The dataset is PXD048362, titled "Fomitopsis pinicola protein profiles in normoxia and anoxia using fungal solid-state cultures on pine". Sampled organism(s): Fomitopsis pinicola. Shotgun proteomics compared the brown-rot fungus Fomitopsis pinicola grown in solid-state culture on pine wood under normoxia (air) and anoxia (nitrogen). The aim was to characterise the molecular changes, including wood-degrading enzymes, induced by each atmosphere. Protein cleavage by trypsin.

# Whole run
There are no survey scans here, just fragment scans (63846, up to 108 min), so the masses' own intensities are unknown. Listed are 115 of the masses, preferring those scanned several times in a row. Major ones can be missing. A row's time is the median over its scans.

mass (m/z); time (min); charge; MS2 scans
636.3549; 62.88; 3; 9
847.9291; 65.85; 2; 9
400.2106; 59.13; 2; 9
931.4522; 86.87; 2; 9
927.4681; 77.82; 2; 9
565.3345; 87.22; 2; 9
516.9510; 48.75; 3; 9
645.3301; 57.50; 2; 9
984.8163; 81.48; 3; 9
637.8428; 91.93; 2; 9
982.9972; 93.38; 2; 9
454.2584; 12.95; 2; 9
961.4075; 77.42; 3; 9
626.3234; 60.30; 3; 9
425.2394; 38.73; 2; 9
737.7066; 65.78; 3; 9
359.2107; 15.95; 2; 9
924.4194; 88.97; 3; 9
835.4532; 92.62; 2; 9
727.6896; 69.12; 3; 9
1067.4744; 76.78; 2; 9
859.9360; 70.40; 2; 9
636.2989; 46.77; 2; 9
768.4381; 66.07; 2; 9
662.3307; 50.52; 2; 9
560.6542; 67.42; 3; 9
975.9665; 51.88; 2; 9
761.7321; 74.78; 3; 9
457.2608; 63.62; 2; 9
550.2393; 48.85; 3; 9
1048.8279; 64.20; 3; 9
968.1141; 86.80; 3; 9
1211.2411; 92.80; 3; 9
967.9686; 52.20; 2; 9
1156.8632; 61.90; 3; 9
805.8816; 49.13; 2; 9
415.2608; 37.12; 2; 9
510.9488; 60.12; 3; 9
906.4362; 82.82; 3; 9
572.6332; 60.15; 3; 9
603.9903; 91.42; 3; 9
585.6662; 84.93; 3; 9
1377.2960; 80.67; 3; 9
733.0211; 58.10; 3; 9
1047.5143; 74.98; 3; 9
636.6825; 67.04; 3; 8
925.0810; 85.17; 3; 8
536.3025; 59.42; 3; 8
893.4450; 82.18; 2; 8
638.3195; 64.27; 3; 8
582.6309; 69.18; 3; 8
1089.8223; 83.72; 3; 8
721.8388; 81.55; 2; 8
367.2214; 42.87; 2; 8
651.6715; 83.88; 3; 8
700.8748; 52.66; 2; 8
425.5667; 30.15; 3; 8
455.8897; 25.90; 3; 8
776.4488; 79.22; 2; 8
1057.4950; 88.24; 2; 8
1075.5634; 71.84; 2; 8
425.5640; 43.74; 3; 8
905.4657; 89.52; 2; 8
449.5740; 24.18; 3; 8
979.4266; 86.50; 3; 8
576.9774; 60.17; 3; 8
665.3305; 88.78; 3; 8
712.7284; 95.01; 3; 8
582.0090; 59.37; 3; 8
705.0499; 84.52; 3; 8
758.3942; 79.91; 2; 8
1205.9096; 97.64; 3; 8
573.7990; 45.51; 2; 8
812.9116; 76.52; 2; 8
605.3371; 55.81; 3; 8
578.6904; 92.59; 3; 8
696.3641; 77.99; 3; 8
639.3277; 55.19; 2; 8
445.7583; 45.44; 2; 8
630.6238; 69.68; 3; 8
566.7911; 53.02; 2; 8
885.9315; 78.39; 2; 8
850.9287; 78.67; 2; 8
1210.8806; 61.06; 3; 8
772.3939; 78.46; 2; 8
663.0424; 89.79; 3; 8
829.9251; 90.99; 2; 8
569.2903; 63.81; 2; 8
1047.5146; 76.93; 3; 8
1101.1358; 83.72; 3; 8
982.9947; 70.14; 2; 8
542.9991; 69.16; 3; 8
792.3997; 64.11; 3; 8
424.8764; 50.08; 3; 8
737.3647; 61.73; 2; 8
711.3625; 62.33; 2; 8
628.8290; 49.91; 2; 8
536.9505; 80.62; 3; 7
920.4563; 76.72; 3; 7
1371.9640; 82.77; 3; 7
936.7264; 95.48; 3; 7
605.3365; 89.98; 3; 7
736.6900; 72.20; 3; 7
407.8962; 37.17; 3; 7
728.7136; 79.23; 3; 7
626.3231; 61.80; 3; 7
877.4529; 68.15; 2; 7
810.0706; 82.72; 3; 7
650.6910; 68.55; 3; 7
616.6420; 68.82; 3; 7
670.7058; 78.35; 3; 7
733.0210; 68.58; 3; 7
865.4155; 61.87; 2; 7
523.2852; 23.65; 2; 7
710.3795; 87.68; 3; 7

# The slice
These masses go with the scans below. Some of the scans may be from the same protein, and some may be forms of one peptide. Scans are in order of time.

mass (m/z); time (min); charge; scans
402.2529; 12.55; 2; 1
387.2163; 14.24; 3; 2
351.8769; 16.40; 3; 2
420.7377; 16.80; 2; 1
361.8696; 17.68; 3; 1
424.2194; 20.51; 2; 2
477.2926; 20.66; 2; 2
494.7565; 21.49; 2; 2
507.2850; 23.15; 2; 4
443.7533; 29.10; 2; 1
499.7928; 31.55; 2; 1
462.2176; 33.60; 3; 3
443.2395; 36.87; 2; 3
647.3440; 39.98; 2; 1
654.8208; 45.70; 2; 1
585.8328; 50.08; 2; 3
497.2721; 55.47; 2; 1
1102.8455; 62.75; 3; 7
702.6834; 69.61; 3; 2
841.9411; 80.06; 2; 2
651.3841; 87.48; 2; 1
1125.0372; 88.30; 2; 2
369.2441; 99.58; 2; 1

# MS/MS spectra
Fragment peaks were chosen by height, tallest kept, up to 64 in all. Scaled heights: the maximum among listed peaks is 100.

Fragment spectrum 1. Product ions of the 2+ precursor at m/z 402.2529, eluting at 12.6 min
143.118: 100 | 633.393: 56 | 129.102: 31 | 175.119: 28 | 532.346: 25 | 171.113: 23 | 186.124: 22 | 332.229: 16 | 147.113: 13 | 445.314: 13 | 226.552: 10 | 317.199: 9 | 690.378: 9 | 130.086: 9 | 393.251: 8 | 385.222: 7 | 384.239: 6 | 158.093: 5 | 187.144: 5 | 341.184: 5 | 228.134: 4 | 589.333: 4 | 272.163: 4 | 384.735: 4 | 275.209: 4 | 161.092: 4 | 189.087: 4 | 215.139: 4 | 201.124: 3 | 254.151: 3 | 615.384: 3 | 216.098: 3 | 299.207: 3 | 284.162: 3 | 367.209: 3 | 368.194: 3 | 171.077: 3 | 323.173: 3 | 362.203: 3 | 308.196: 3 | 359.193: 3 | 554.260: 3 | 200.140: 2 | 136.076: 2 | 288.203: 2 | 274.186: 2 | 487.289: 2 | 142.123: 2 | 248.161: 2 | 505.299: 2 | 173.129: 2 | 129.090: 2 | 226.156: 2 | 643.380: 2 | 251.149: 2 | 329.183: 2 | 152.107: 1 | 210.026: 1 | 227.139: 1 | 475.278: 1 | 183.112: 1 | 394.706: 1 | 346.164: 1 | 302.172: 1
Proposed sequence: GLTSIGKK, probability 0.99
Fragment annotation:
143.118  a2
633.393  y6
129.102  y1-H2O
532.346  y5
171.113  b2
186.124  internal-GK
332.229  y3
147.113  y1
445.314  y4
317.199  y6++
130.086  y1-NH3
393.251  precursor-H2O++
187.144  internal-LT-CO
341.184  b4-H2O
272.163  b3
275.209  y2
161.092  internal-TS-CO
189.087  internal-TS
215.139  internal-LT
201.124  internal-SI
254.151  b3-H2O
615.384  y6-H2O
299.207  internal-IGK
284.162  internal-LTS-H2O
171.077  internal-TS-H2O
308.196  y6-H2O++
359.193  b4
173.129  internal-SI-CO
183.112  internal-SI-H2O
302.172  internal-LTS

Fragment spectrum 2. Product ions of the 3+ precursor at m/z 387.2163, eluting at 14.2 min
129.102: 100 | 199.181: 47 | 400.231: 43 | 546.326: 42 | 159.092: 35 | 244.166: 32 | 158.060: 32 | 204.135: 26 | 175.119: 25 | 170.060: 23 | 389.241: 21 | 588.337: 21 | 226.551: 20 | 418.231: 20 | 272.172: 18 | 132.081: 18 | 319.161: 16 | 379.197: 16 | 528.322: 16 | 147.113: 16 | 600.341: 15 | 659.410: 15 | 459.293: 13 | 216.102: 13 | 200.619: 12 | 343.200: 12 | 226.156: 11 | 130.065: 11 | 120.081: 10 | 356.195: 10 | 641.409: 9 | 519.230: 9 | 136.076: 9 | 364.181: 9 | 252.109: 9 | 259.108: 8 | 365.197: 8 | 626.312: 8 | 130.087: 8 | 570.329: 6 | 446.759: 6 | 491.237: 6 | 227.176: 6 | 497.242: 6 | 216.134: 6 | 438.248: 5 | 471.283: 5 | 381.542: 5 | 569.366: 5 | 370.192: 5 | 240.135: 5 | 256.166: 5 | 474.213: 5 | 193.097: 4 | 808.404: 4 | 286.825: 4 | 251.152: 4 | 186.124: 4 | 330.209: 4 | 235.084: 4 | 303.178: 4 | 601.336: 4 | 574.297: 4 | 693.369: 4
Proposed sequence: (pyro)-QGVNHLKPQR, probability 0.99
Fragment annotation:
400.231  y3
175.119  y1
528.322  y4
200.619  y3++
641.409  y5
519.230  b5
446.759  y7++
491.237  a5
438.248  y7-NH3++
381.542  precursor-NH3+++
240.135  a3
303.178  y2

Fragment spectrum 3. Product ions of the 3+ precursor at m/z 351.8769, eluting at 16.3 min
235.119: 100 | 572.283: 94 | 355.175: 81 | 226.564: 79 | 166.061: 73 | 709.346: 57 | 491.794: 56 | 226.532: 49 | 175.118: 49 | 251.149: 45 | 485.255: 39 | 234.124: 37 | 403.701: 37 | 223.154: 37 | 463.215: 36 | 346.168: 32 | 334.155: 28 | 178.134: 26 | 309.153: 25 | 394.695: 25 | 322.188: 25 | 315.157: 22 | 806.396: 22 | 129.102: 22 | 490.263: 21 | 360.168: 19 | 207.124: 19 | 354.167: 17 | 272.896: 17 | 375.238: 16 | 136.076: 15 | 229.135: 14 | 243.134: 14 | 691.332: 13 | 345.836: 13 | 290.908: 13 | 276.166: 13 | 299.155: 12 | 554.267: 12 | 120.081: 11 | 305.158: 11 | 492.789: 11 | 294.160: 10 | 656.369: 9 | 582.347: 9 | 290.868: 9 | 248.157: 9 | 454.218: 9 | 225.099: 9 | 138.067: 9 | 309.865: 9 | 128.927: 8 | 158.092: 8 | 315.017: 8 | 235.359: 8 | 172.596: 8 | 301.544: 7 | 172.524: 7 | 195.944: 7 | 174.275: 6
Proposed sequence: AGLRPSPVTR, probability 0.90
Fragment annotation:
491.794  y9++
175.118  y1
375.238  y3
276.166  y2
656.369  y6
582.347  b6
248.157  b5++
158.092  y1-NH3
Apparently also in the isolation window: LHPHSYFR, 3+, precursor 352.85. Ions: b2 251.149, y2 322.188, y3 485.255, y4 572.283, y5 709.346, y6 806.396

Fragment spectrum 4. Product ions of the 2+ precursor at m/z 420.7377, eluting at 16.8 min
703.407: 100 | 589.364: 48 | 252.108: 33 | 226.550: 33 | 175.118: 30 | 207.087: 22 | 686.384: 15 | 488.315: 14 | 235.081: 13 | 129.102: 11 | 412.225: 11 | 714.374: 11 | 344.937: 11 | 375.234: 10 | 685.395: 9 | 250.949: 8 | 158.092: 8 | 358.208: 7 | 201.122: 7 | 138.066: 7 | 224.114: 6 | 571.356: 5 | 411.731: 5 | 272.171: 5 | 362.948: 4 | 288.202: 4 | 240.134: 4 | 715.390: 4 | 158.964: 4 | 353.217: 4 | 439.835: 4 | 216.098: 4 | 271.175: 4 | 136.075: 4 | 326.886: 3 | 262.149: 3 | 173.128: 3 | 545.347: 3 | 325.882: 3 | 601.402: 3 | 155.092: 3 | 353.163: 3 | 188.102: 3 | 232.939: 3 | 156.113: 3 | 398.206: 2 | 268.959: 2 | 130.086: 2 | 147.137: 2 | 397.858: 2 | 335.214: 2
Proposed sequence: HNTLSLR, probability 0.99
Fragment annotation:
703.407  y6
589.364  y5
252.108  b2
175.118  y1
686.384  y6-NH3
488.315  y4
235.081  b2-NH3
412.225  precursor-NH3++
375.234  y3
685.395  y6-H2O
158.092  y1-NH3
358.208  y3-NH3
201.122  internal-LS
224.114  a2
571.356  y5-H2O
411.731  precursor-H2O++
288.202  y2
216.098  internal-NT
271.175  y2-NH3
173.128  internal-LS-CO
188.102  internal-NT-CO

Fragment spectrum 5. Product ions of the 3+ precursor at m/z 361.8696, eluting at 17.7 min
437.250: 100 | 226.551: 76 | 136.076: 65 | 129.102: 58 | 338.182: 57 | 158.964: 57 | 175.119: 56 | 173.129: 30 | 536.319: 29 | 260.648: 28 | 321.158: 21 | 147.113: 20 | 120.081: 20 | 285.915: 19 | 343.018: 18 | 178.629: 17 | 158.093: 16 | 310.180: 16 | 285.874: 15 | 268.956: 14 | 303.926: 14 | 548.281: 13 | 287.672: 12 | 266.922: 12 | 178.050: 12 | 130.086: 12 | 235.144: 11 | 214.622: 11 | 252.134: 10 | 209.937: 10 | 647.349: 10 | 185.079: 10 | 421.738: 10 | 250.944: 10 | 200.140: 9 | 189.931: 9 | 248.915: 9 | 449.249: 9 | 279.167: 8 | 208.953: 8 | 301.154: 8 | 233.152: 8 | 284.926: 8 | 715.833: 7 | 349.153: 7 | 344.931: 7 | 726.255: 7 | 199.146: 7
Proposed sequence: AKQGYVVYR, probability 0.99
Fragment annotation:
437.250  y3
136.076  imm(Y)
338.182  y2
175.119  y1
536.319  y4
321.158  y2-NH3
158.093  y1-NH3
548.281  b5
647.349  b6
200.140  b2
349.153  internal-QGY

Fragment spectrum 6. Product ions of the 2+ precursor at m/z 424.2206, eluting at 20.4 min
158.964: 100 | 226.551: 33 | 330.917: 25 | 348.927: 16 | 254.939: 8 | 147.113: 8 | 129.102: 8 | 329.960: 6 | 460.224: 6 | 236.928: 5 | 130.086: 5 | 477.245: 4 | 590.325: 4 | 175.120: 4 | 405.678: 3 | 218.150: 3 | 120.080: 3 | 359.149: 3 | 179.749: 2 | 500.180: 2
Proposed sequence: EGALQMAK, probability 0.90
Fragment annotation:
147.113  y1
129.102  y1-H2O
460.224  y4-NH3
130.086  y1-NH3
477.245  y4
590.325  y5
218.150  y2

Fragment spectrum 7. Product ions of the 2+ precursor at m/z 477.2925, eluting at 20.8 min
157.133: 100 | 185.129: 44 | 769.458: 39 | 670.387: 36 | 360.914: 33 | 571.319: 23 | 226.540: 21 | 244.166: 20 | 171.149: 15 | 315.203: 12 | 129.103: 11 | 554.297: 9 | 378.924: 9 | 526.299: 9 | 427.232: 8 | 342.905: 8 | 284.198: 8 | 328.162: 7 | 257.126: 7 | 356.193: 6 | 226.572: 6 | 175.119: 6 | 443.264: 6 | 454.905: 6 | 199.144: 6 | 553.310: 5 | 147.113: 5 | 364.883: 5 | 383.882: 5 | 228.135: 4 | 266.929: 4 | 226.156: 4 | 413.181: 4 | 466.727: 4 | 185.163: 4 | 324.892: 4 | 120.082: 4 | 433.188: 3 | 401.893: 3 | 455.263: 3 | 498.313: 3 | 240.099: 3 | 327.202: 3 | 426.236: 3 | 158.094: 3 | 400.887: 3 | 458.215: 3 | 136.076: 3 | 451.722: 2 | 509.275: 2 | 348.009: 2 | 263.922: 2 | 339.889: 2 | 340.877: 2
Proposed sequence: AIVVQQAPK, probability 0.99
Fragment annotation:
157.133  a2
185.129  b2
769.458  y7
670.387  y6
571.319  y5
244.166  y2
171.149  internal-VV-CO
315.203  y3
129.103  y1-H2O
554.297  y5-NH3
427.232  internal-VQQA
284.198  b3
328.162  internal-QQA
257.126  internal-QQ
356.193  internal-VQQ
443.264  y4
199.144  internal-VV
147.113  y1
228.135  internal-VQ
226.156  y2-H2O
455.263  internal-VVQQ
327.202  internal-VVQ
426.236  y4-NH3

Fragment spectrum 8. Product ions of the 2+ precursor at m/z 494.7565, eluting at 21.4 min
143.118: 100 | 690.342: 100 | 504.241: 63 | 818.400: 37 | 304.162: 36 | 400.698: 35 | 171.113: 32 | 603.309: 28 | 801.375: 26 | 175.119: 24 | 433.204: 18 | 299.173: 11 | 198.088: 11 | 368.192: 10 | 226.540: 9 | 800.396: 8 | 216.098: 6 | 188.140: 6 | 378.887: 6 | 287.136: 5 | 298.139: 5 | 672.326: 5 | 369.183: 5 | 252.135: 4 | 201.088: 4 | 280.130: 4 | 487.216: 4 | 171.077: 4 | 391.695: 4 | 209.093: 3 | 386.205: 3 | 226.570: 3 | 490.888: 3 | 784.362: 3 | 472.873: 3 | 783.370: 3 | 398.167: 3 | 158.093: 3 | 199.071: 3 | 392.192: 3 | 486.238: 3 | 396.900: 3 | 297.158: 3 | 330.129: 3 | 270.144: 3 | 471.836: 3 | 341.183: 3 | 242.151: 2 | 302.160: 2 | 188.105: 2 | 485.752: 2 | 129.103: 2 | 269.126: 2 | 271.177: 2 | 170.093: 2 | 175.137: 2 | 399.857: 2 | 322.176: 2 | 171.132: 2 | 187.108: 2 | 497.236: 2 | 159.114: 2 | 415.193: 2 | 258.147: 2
Proposed sequence: GLQSVAEER, probability 0.99
Fragment annotation:
143.118  a2
690.342  y6
504.241  y4
818.400  y7
304.162  y2
400.698  y7-H2O++
171.113  b2
603.309  y5
801.375  y7-NH3
175.119  y1
433.204  y3
299.173  b3
198.088  internal-QS-H2O
368.192  b4-H2O
800.396  y7-H2O
216.098  internal-QS
287.136  y2-NH3
672.326  y6-H2O
201.088  internal-AE
487.216  y4-NH3
386.205  b4
158.093  y1-NH3
486.238  precursor-NH3++
330.129  internal-AEE
242.151  internal-LQ
302.160  y5++
188.105  internal-QS-CO
485.752  precursor-H2O++
271.177  a3
187.108  internal-SV
159.114  internal-SV-CO
415.193  y3-H2O
258.147  internal-SVA

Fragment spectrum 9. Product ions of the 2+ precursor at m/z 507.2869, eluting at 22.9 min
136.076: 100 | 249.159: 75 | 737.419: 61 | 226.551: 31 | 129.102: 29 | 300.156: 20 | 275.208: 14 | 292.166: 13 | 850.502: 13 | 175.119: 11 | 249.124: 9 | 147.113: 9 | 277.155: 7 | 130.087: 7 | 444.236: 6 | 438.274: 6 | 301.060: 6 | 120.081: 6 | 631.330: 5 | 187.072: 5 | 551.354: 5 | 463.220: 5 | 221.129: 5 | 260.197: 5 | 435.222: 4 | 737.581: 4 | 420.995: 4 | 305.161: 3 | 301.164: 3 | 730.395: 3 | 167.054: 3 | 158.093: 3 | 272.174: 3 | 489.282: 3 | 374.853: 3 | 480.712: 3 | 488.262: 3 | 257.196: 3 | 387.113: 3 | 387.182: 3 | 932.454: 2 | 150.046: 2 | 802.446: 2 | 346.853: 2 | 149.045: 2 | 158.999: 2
Proposed sequence: YIGELYKK, probability 0.99
Fragment annotation:
136.076  imm(Y)
249.159  a2
737.419  y6
129.102  y1-H2O
300.156  internal-IGE
275.208  y2
292.166  internal-YK
850.502  y7
147.113  y1
277.155  b2
130.087  y1-NH3
438.274  y3
187.072  internal-GE
551.354  y4
463.220  b4
435.222  a4
257.196  y2-H2O

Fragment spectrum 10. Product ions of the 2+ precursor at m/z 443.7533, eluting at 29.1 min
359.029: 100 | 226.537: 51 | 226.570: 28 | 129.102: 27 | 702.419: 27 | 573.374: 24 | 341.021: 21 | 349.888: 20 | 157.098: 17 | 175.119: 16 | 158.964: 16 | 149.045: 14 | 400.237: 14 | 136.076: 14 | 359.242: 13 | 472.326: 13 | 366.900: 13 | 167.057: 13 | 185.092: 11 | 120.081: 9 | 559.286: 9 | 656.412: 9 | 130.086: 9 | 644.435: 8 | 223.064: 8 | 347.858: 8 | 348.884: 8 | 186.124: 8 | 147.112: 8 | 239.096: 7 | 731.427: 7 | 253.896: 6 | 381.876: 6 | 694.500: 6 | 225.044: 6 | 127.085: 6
Proposed sequence: SPETIALR, probability 0.99
Fragment annotation:
702.419  y6
573.374  y5
157.098  a2
175.119  y1
400.237  y7++
359.242  y3
472.326  y4
185.092  b2

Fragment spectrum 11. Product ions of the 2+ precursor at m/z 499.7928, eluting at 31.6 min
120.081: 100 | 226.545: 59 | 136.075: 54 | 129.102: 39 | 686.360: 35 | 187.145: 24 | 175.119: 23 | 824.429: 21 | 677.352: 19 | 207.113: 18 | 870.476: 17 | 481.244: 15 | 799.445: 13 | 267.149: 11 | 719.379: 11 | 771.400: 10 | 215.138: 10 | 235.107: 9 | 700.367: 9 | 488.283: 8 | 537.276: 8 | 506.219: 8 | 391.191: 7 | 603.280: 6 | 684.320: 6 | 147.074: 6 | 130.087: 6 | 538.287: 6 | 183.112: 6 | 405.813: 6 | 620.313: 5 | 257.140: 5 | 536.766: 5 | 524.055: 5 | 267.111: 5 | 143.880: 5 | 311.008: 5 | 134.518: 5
Proposed sequence: KALPEVWR, probability 0.98
Fragment annotation:
686.360  y5
175.119  y1
870.476  y7
799.445  y6
183.112  b2-NH3

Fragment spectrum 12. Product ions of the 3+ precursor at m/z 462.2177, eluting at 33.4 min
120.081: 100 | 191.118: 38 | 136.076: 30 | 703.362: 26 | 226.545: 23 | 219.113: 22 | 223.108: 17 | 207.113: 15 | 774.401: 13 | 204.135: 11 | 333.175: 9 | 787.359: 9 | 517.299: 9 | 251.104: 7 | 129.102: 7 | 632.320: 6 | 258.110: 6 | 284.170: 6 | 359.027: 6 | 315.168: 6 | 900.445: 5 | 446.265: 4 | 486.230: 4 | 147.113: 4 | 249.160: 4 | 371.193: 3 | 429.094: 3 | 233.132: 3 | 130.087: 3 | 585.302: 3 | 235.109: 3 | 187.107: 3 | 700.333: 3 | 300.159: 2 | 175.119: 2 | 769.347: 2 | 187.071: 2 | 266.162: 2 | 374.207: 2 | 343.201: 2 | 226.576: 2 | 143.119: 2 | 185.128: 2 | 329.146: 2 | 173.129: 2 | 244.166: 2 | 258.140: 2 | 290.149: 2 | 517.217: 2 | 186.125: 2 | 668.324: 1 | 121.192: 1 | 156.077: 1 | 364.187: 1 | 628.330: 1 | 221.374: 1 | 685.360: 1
Proposed sequence: AYSYLSDVSDHK, probability 0.99
Fragment annotation:
136.076  imm(Y)
207.113  a2
787.359  y7
129.102  y1-H2O
284.170  y2
900.445  y8
486.230  y4
147.113  y1
130.087  y1-NH3
585.302  y5
235.109  b2
700.333  y6
769.347  y7-H2O
266.162  y2-H2O
Apparently also in the isolation window: FAADALEGK, 2+, precursor 461.24. Ions: y2 204.135, b2 219.113, b3 290.149, y3 333.175, y4 446.265, y5 517.299, y7 703.362, y8 774.401

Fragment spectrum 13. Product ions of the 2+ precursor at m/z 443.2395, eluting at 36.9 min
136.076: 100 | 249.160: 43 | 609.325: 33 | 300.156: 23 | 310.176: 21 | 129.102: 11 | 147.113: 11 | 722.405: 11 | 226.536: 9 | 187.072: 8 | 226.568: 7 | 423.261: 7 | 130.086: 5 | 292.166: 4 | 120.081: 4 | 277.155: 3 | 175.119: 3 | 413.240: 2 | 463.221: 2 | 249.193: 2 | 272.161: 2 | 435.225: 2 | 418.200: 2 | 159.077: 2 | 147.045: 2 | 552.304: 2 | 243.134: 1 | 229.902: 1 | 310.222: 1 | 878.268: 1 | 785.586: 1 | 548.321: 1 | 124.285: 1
Relative to scan 9, this peptide measures about 128.09 Da lighter. Recurring here: scan 9's b2, b4 and y1. Shifted by that mass: scan 9's y3 to 310.176 (y2 here), y4 to 423.261 (y3 here), y6 to 609.325 (y5 here), y7 to 722.405 (y6 here).
Proposed sequence: YIGELYK, probability 0.95
Fragment annotation:
136.076  imm(Y)
249.160  a2
609.325  y5
300.156  internal-IGE
310.176  y2
129.102  y1-H2O
147.113  y1
722.405  y6
187.072  internal-GE
423.261  y3
130.086  y1-NH3
292.166  y2-H2O
277.155  b2
413.240  internal-IGEL
463.221  b4
435.225  a4
159.077  internal-GE-CO
552.304  y4
243.134  internal-EL

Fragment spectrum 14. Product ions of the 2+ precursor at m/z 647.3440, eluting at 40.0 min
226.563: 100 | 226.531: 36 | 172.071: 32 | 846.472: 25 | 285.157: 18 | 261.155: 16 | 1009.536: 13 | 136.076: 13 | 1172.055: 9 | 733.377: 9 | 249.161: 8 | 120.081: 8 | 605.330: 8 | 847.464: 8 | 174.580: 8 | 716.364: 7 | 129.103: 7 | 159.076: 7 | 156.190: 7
Proposed sequence: GNLYLQSSGLNK, probability 0.99
Fragment annotation:
172.071  b2
846.472  y8
285.157  b3
261.155  y2
1009.536  y9
136.076  imm(Y)
733.377  y7
605.330  y6
716.364  y7-NH3
129.103  y1-H2O

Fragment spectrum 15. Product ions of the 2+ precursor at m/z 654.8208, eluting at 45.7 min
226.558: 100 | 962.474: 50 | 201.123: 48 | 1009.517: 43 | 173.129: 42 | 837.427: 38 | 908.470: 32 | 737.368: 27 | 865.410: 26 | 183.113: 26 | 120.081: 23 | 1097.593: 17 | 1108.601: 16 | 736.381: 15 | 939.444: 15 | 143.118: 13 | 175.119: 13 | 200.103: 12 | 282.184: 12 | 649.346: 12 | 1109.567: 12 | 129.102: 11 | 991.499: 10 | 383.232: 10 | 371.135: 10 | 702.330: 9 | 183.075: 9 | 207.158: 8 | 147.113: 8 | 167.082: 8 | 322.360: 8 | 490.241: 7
Proposed sequence: QAFPQFAEQSR, probability 0.99
Fragment annotation:
962.474  y8
737.368  y6
865.410  y7
120.081  imm(F)
175.119  y1
200.103  b2
702.330  b6-NH3
183.075  b2-NH3

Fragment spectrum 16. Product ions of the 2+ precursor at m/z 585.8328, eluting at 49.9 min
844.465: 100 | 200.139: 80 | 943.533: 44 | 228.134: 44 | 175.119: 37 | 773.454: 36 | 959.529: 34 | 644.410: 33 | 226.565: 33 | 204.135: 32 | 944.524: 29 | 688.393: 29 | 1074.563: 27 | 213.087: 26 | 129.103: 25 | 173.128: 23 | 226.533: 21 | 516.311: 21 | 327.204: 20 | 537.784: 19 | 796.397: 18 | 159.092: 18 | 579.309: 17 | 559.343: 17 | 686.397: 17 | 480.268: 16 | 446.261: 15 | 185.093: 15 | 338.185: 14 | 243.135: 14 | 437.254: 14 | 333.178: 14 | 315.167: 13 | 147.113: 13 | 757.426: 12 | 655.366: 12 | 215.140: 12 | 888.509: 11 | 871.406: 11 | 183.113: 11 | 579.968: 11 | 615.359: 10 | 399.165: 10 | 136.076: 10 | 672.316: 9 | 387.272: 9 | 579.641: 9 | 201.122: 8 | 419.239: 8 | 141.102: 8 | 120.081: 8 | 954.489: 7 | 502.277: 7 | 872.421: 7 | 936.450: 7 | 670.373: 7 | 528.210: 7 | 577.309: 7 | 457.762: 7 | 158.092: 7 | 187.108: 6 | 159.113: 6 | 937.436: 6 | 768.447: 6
Proposed sequence: NLVSAAIQQAR, probability 0.99
Fragment annotation:
844.465  y8
200.139  a2
943.533  y9
228.134  b2
175.119  y1
327.204  b3
686.397  y6
757.426  y7
615.359  y5
502.277  y4
158.092  y1-NH3

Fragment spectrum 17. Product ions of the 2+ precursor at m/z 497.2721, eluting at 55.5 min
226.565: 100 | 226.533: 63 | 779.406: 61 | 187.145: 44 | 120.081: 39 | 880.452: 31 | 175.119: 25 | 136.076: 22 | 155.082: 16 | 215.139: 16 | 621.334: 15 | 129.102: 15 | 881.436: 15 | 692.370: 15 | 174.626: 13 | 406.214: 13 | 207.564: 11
Proposed sequence: LTSALDAFR, probability 0.99
Fragment annotation:
779.406  y7
187.145  a2
120.081  imm(F)
880.452  y8
175.119  y1
215.139  b2
621.334  y5
692.370  y6

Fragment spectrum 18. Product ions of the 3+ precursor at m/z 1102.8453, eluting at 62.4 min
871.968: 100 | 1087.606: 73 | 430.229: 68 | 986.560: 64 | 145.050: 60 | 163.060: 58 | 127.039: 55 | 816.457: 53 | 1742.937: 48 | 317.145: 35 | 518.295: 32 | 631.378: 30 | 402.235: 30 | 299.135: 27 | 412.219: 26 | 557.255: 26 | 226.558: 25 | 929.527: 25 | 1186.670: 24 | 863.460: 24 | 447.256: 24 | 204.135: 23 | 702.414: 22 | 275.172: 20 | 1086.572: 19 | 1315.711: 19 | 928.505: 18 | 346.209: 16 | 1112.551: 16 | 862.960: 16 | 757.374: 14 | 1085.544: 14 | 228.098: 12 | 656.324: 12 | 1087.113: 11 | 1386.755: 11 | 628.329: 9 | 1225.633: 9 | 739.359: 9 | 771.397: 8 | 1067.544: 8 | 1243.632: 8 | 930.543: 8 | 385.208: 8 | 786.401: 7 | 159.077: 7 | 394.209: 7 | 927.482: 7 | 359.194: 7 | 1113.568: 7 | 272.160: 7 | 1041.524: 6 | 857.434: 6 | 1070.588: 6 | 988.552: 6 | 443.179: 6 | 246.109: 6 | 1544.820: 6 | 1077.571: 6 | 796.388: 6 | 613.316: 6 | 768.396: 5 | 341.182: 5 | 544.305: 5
Proposed sequence: no reliable match

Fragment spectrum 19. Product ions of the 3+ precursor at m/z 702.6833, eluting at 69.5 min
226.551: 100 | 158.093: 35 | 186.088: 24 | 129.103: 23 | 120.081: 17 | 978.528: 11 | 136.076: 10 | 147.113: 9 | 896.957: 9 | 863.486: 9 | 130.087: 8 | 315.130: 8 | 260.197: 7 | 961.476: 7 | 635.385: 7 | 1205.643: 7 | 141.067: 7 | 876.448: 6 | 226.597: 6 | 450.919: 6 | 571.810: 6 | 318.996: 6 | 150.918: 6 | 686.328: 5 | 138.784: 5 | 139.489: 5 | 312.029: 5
Proposed sequence: NAESNADAKNIDVEDLFIK, probability 0.90
Fragment annotation:
158.093  a2
186.088  b2
129.103  y1-H2O
120.081  imm(F)
978.528  y8
147.113  y1
863.486  y7
130.087  y1-NH3
315.130  b3
260.197  y2
961.476  y8-NH3
635.385  y5
1205.643  y10

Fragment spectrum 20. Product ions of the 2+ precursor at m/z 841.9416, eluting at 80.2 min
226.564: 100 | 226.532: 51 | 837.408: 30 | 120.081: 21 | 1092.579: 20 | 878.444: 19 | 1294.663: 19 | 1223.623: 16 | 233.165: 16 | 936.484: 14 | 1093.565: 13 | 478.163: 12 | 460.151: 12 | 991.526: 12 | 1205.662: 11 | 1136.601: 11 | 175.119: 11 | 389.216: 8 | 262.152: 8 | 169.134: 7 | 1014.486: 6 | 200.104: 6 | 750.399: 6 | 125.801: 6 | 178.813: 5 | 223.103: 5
Proposed sequence: FLQASSLVGEEFISR, probability 0.99
Fragment annotation:
837.408  y7
120.081  imm(F)
1294.663  y12
1223.623  y11
233.165  a2
936.484  y8
1136.601  y10
175.119  y1
389.216  b3
262.152  y2

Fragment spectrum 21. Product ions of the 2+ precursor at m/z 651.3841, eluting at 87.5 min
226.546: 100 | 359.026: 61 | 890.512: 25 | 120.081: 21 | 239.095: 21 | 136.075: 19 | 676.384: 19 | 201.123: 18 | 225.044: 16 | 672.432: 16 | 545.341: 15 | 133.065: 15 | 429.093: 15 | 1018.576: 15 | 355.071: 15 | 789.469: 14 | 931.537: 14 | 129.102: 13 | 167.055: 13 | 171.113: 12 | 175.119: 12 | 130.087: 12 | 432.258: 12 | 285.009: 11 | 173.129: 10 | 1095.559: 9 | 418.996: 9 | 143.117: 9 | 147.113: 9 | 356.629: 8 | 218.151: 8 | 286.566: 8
Proposed sequence: LGLQTIMLLSGR, probability 0.99
Fragment annotation:
890.512  y8
676.384  y6
545.341  y5
1018.576  y9
789.469  y7
171.113  b2
175.119  y1
432.258  y4
143.117  a2

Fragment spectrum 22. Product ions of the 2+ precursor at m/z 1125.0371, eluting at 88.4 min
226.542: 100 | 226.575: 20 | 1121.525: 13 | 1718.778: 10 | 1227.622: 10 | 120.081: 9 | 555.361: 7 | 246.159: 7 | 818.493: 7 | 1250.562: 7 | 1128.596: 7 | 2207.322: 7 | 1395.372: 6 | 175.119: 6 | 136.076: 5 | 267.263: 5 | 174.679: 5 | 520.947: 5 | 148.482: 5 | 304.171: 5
Proposed sequence: VGFLNPAWNEPFDSNTVDAR, probability 0.90
Fragment annotation:
1121.525  y10
1718.778  y15
120.081  imm(F)
246.159  y2
1250.562  y11
175.119  y1
304.171  b3

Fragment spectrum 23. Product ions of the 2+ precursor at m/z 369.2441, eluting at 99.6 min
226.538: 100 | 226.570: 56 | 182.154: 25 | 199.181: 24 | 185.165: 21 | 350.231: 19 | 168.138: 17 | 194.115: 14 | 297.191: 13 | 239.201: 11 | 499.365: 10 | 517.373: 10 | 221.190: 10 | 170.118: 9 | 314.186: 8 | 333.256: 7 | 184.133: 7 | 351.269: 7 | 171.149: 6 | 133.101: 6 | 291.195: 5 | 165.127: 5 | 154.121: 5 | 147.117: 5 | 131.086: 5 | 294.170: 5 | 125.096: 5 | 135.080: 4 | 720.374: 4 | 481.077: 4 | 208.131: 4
Proposed sequence: not identified

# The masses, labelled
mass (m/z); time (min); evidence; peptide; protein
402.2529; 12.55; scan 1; GLTSIGKK; Ribosomal protein L15 (S8G1W8)
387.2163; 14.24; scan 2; (pyro)-QGVNHLKPQR; Ribosomal protein L15 (S8G1W8)
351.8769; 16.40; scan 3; AGLRPSPVTR; methionine--tRNA ligase (S8F2C8)
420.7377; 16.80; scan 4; HNTLSLR; Ribosomal protein L15 (S8G1W8)
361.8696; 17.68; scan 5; AKQGYVVYR; Ribosomal protein L15 (S8G1W8)
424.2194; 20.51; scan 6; EGALQMAK; Metal-dependent protein hydrolase (S8EGS1)
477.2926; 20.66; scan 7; AIVVQQAPK; Ribosomal protein L22 (S8EQT1)
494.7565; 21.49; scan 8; GLQSVAEER; Ribosomal protein L15 (S8G1W8)
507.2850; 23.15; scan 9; YIGELYKK; Ribosomal protein L15 (S8G1W8)
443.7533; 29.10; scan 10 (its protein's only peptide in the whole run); SPETIALR; Bifunctional 6-phosphofructo-2-kinase/fructose-2,6-bisphosphate 2-phosphatase (A0A165QV06) (rests on one peptide)
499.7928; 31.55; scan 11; KALPEVWR; Metal-dependent protein hydrolase (S8EGS1)
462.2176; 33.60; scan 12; AYSYLSDVSDHK; Ribosomal protein L22 (S8EQT1)
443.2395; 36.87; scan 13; YIGELYK; Ribosomal protein L15 (S8G1W8)
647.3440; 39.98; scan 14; GNLYLQSSGLNK; methionine--tRNA ligase (S8F2C8)
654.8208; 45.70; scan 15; QAFPQFAEQSR; Ubiquitin carboxyl-terminal hydrolase (S8FKS9)
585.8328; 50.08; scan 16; NLVSAAIQQAR; Metal-dependent protein hydrolase (S8EGS1)
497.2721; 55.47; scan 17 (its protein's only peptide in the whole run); LTSALDAFR; ER transporter 6TM N-terminal domain-containing protein (S8DV52) (rests on one peptide)
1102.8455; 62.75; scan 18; no label; -
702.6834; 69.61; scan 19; NAESNADAKNIDVEDLFIK; Ribosomal protein L22 (S8EQT1)
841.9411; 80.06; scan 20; FLQASSLVGEEFISR; Metal-dependent protein hydrolase (S8EGS1)
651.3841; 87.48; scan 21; LGLQTIMLLSGR; methionine--tRNA ligase (S8F2C8)
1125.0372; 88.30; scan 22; VGFLNPAWNEPFDSNTVDAR; Metal-dependent protein hydrolase (S8EGS1)
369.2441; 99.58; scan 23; no label; -

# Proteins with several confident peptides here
- Scans 1, 2, 4, 5, 8, 9 and 13: 7 peptides of Ribosomal protein L15 (FOMPIDRAFT_1021970, S8G1W8, Fomitopsis schrenkii). These scans cover residues 6-13, 55-63, 87-105, 163-170 and 192-198 of its 201 residues.
- Scans 3, 14 and 21: 3 peptides of methionine--tRNA ligase (FOMPIDRAFT_101352, S8F2C8, Fomitopsis schrenkii). These scans cover residues 259-268 and 488-511 of its 699 residues.
- Scans 6, 11, 16, 20 and 22: 5 peptides of Metal-dependent protein hydrolase (FOMPIDRAFT_1021967, S8EGS1, Fomitopsis schrenkii). These scans cover residues 173-207, 220-230, 297-304 and 336-343 of its 348 residues.
- Scans 7, 12 and 19: 3 peptides of Ribosomal protein L22 (FOMPIDRAFT_1021581, S8EQT1, Fomitopsis schrenkii). These scans cover residues 46-57 and 99-126 of its 191 residues.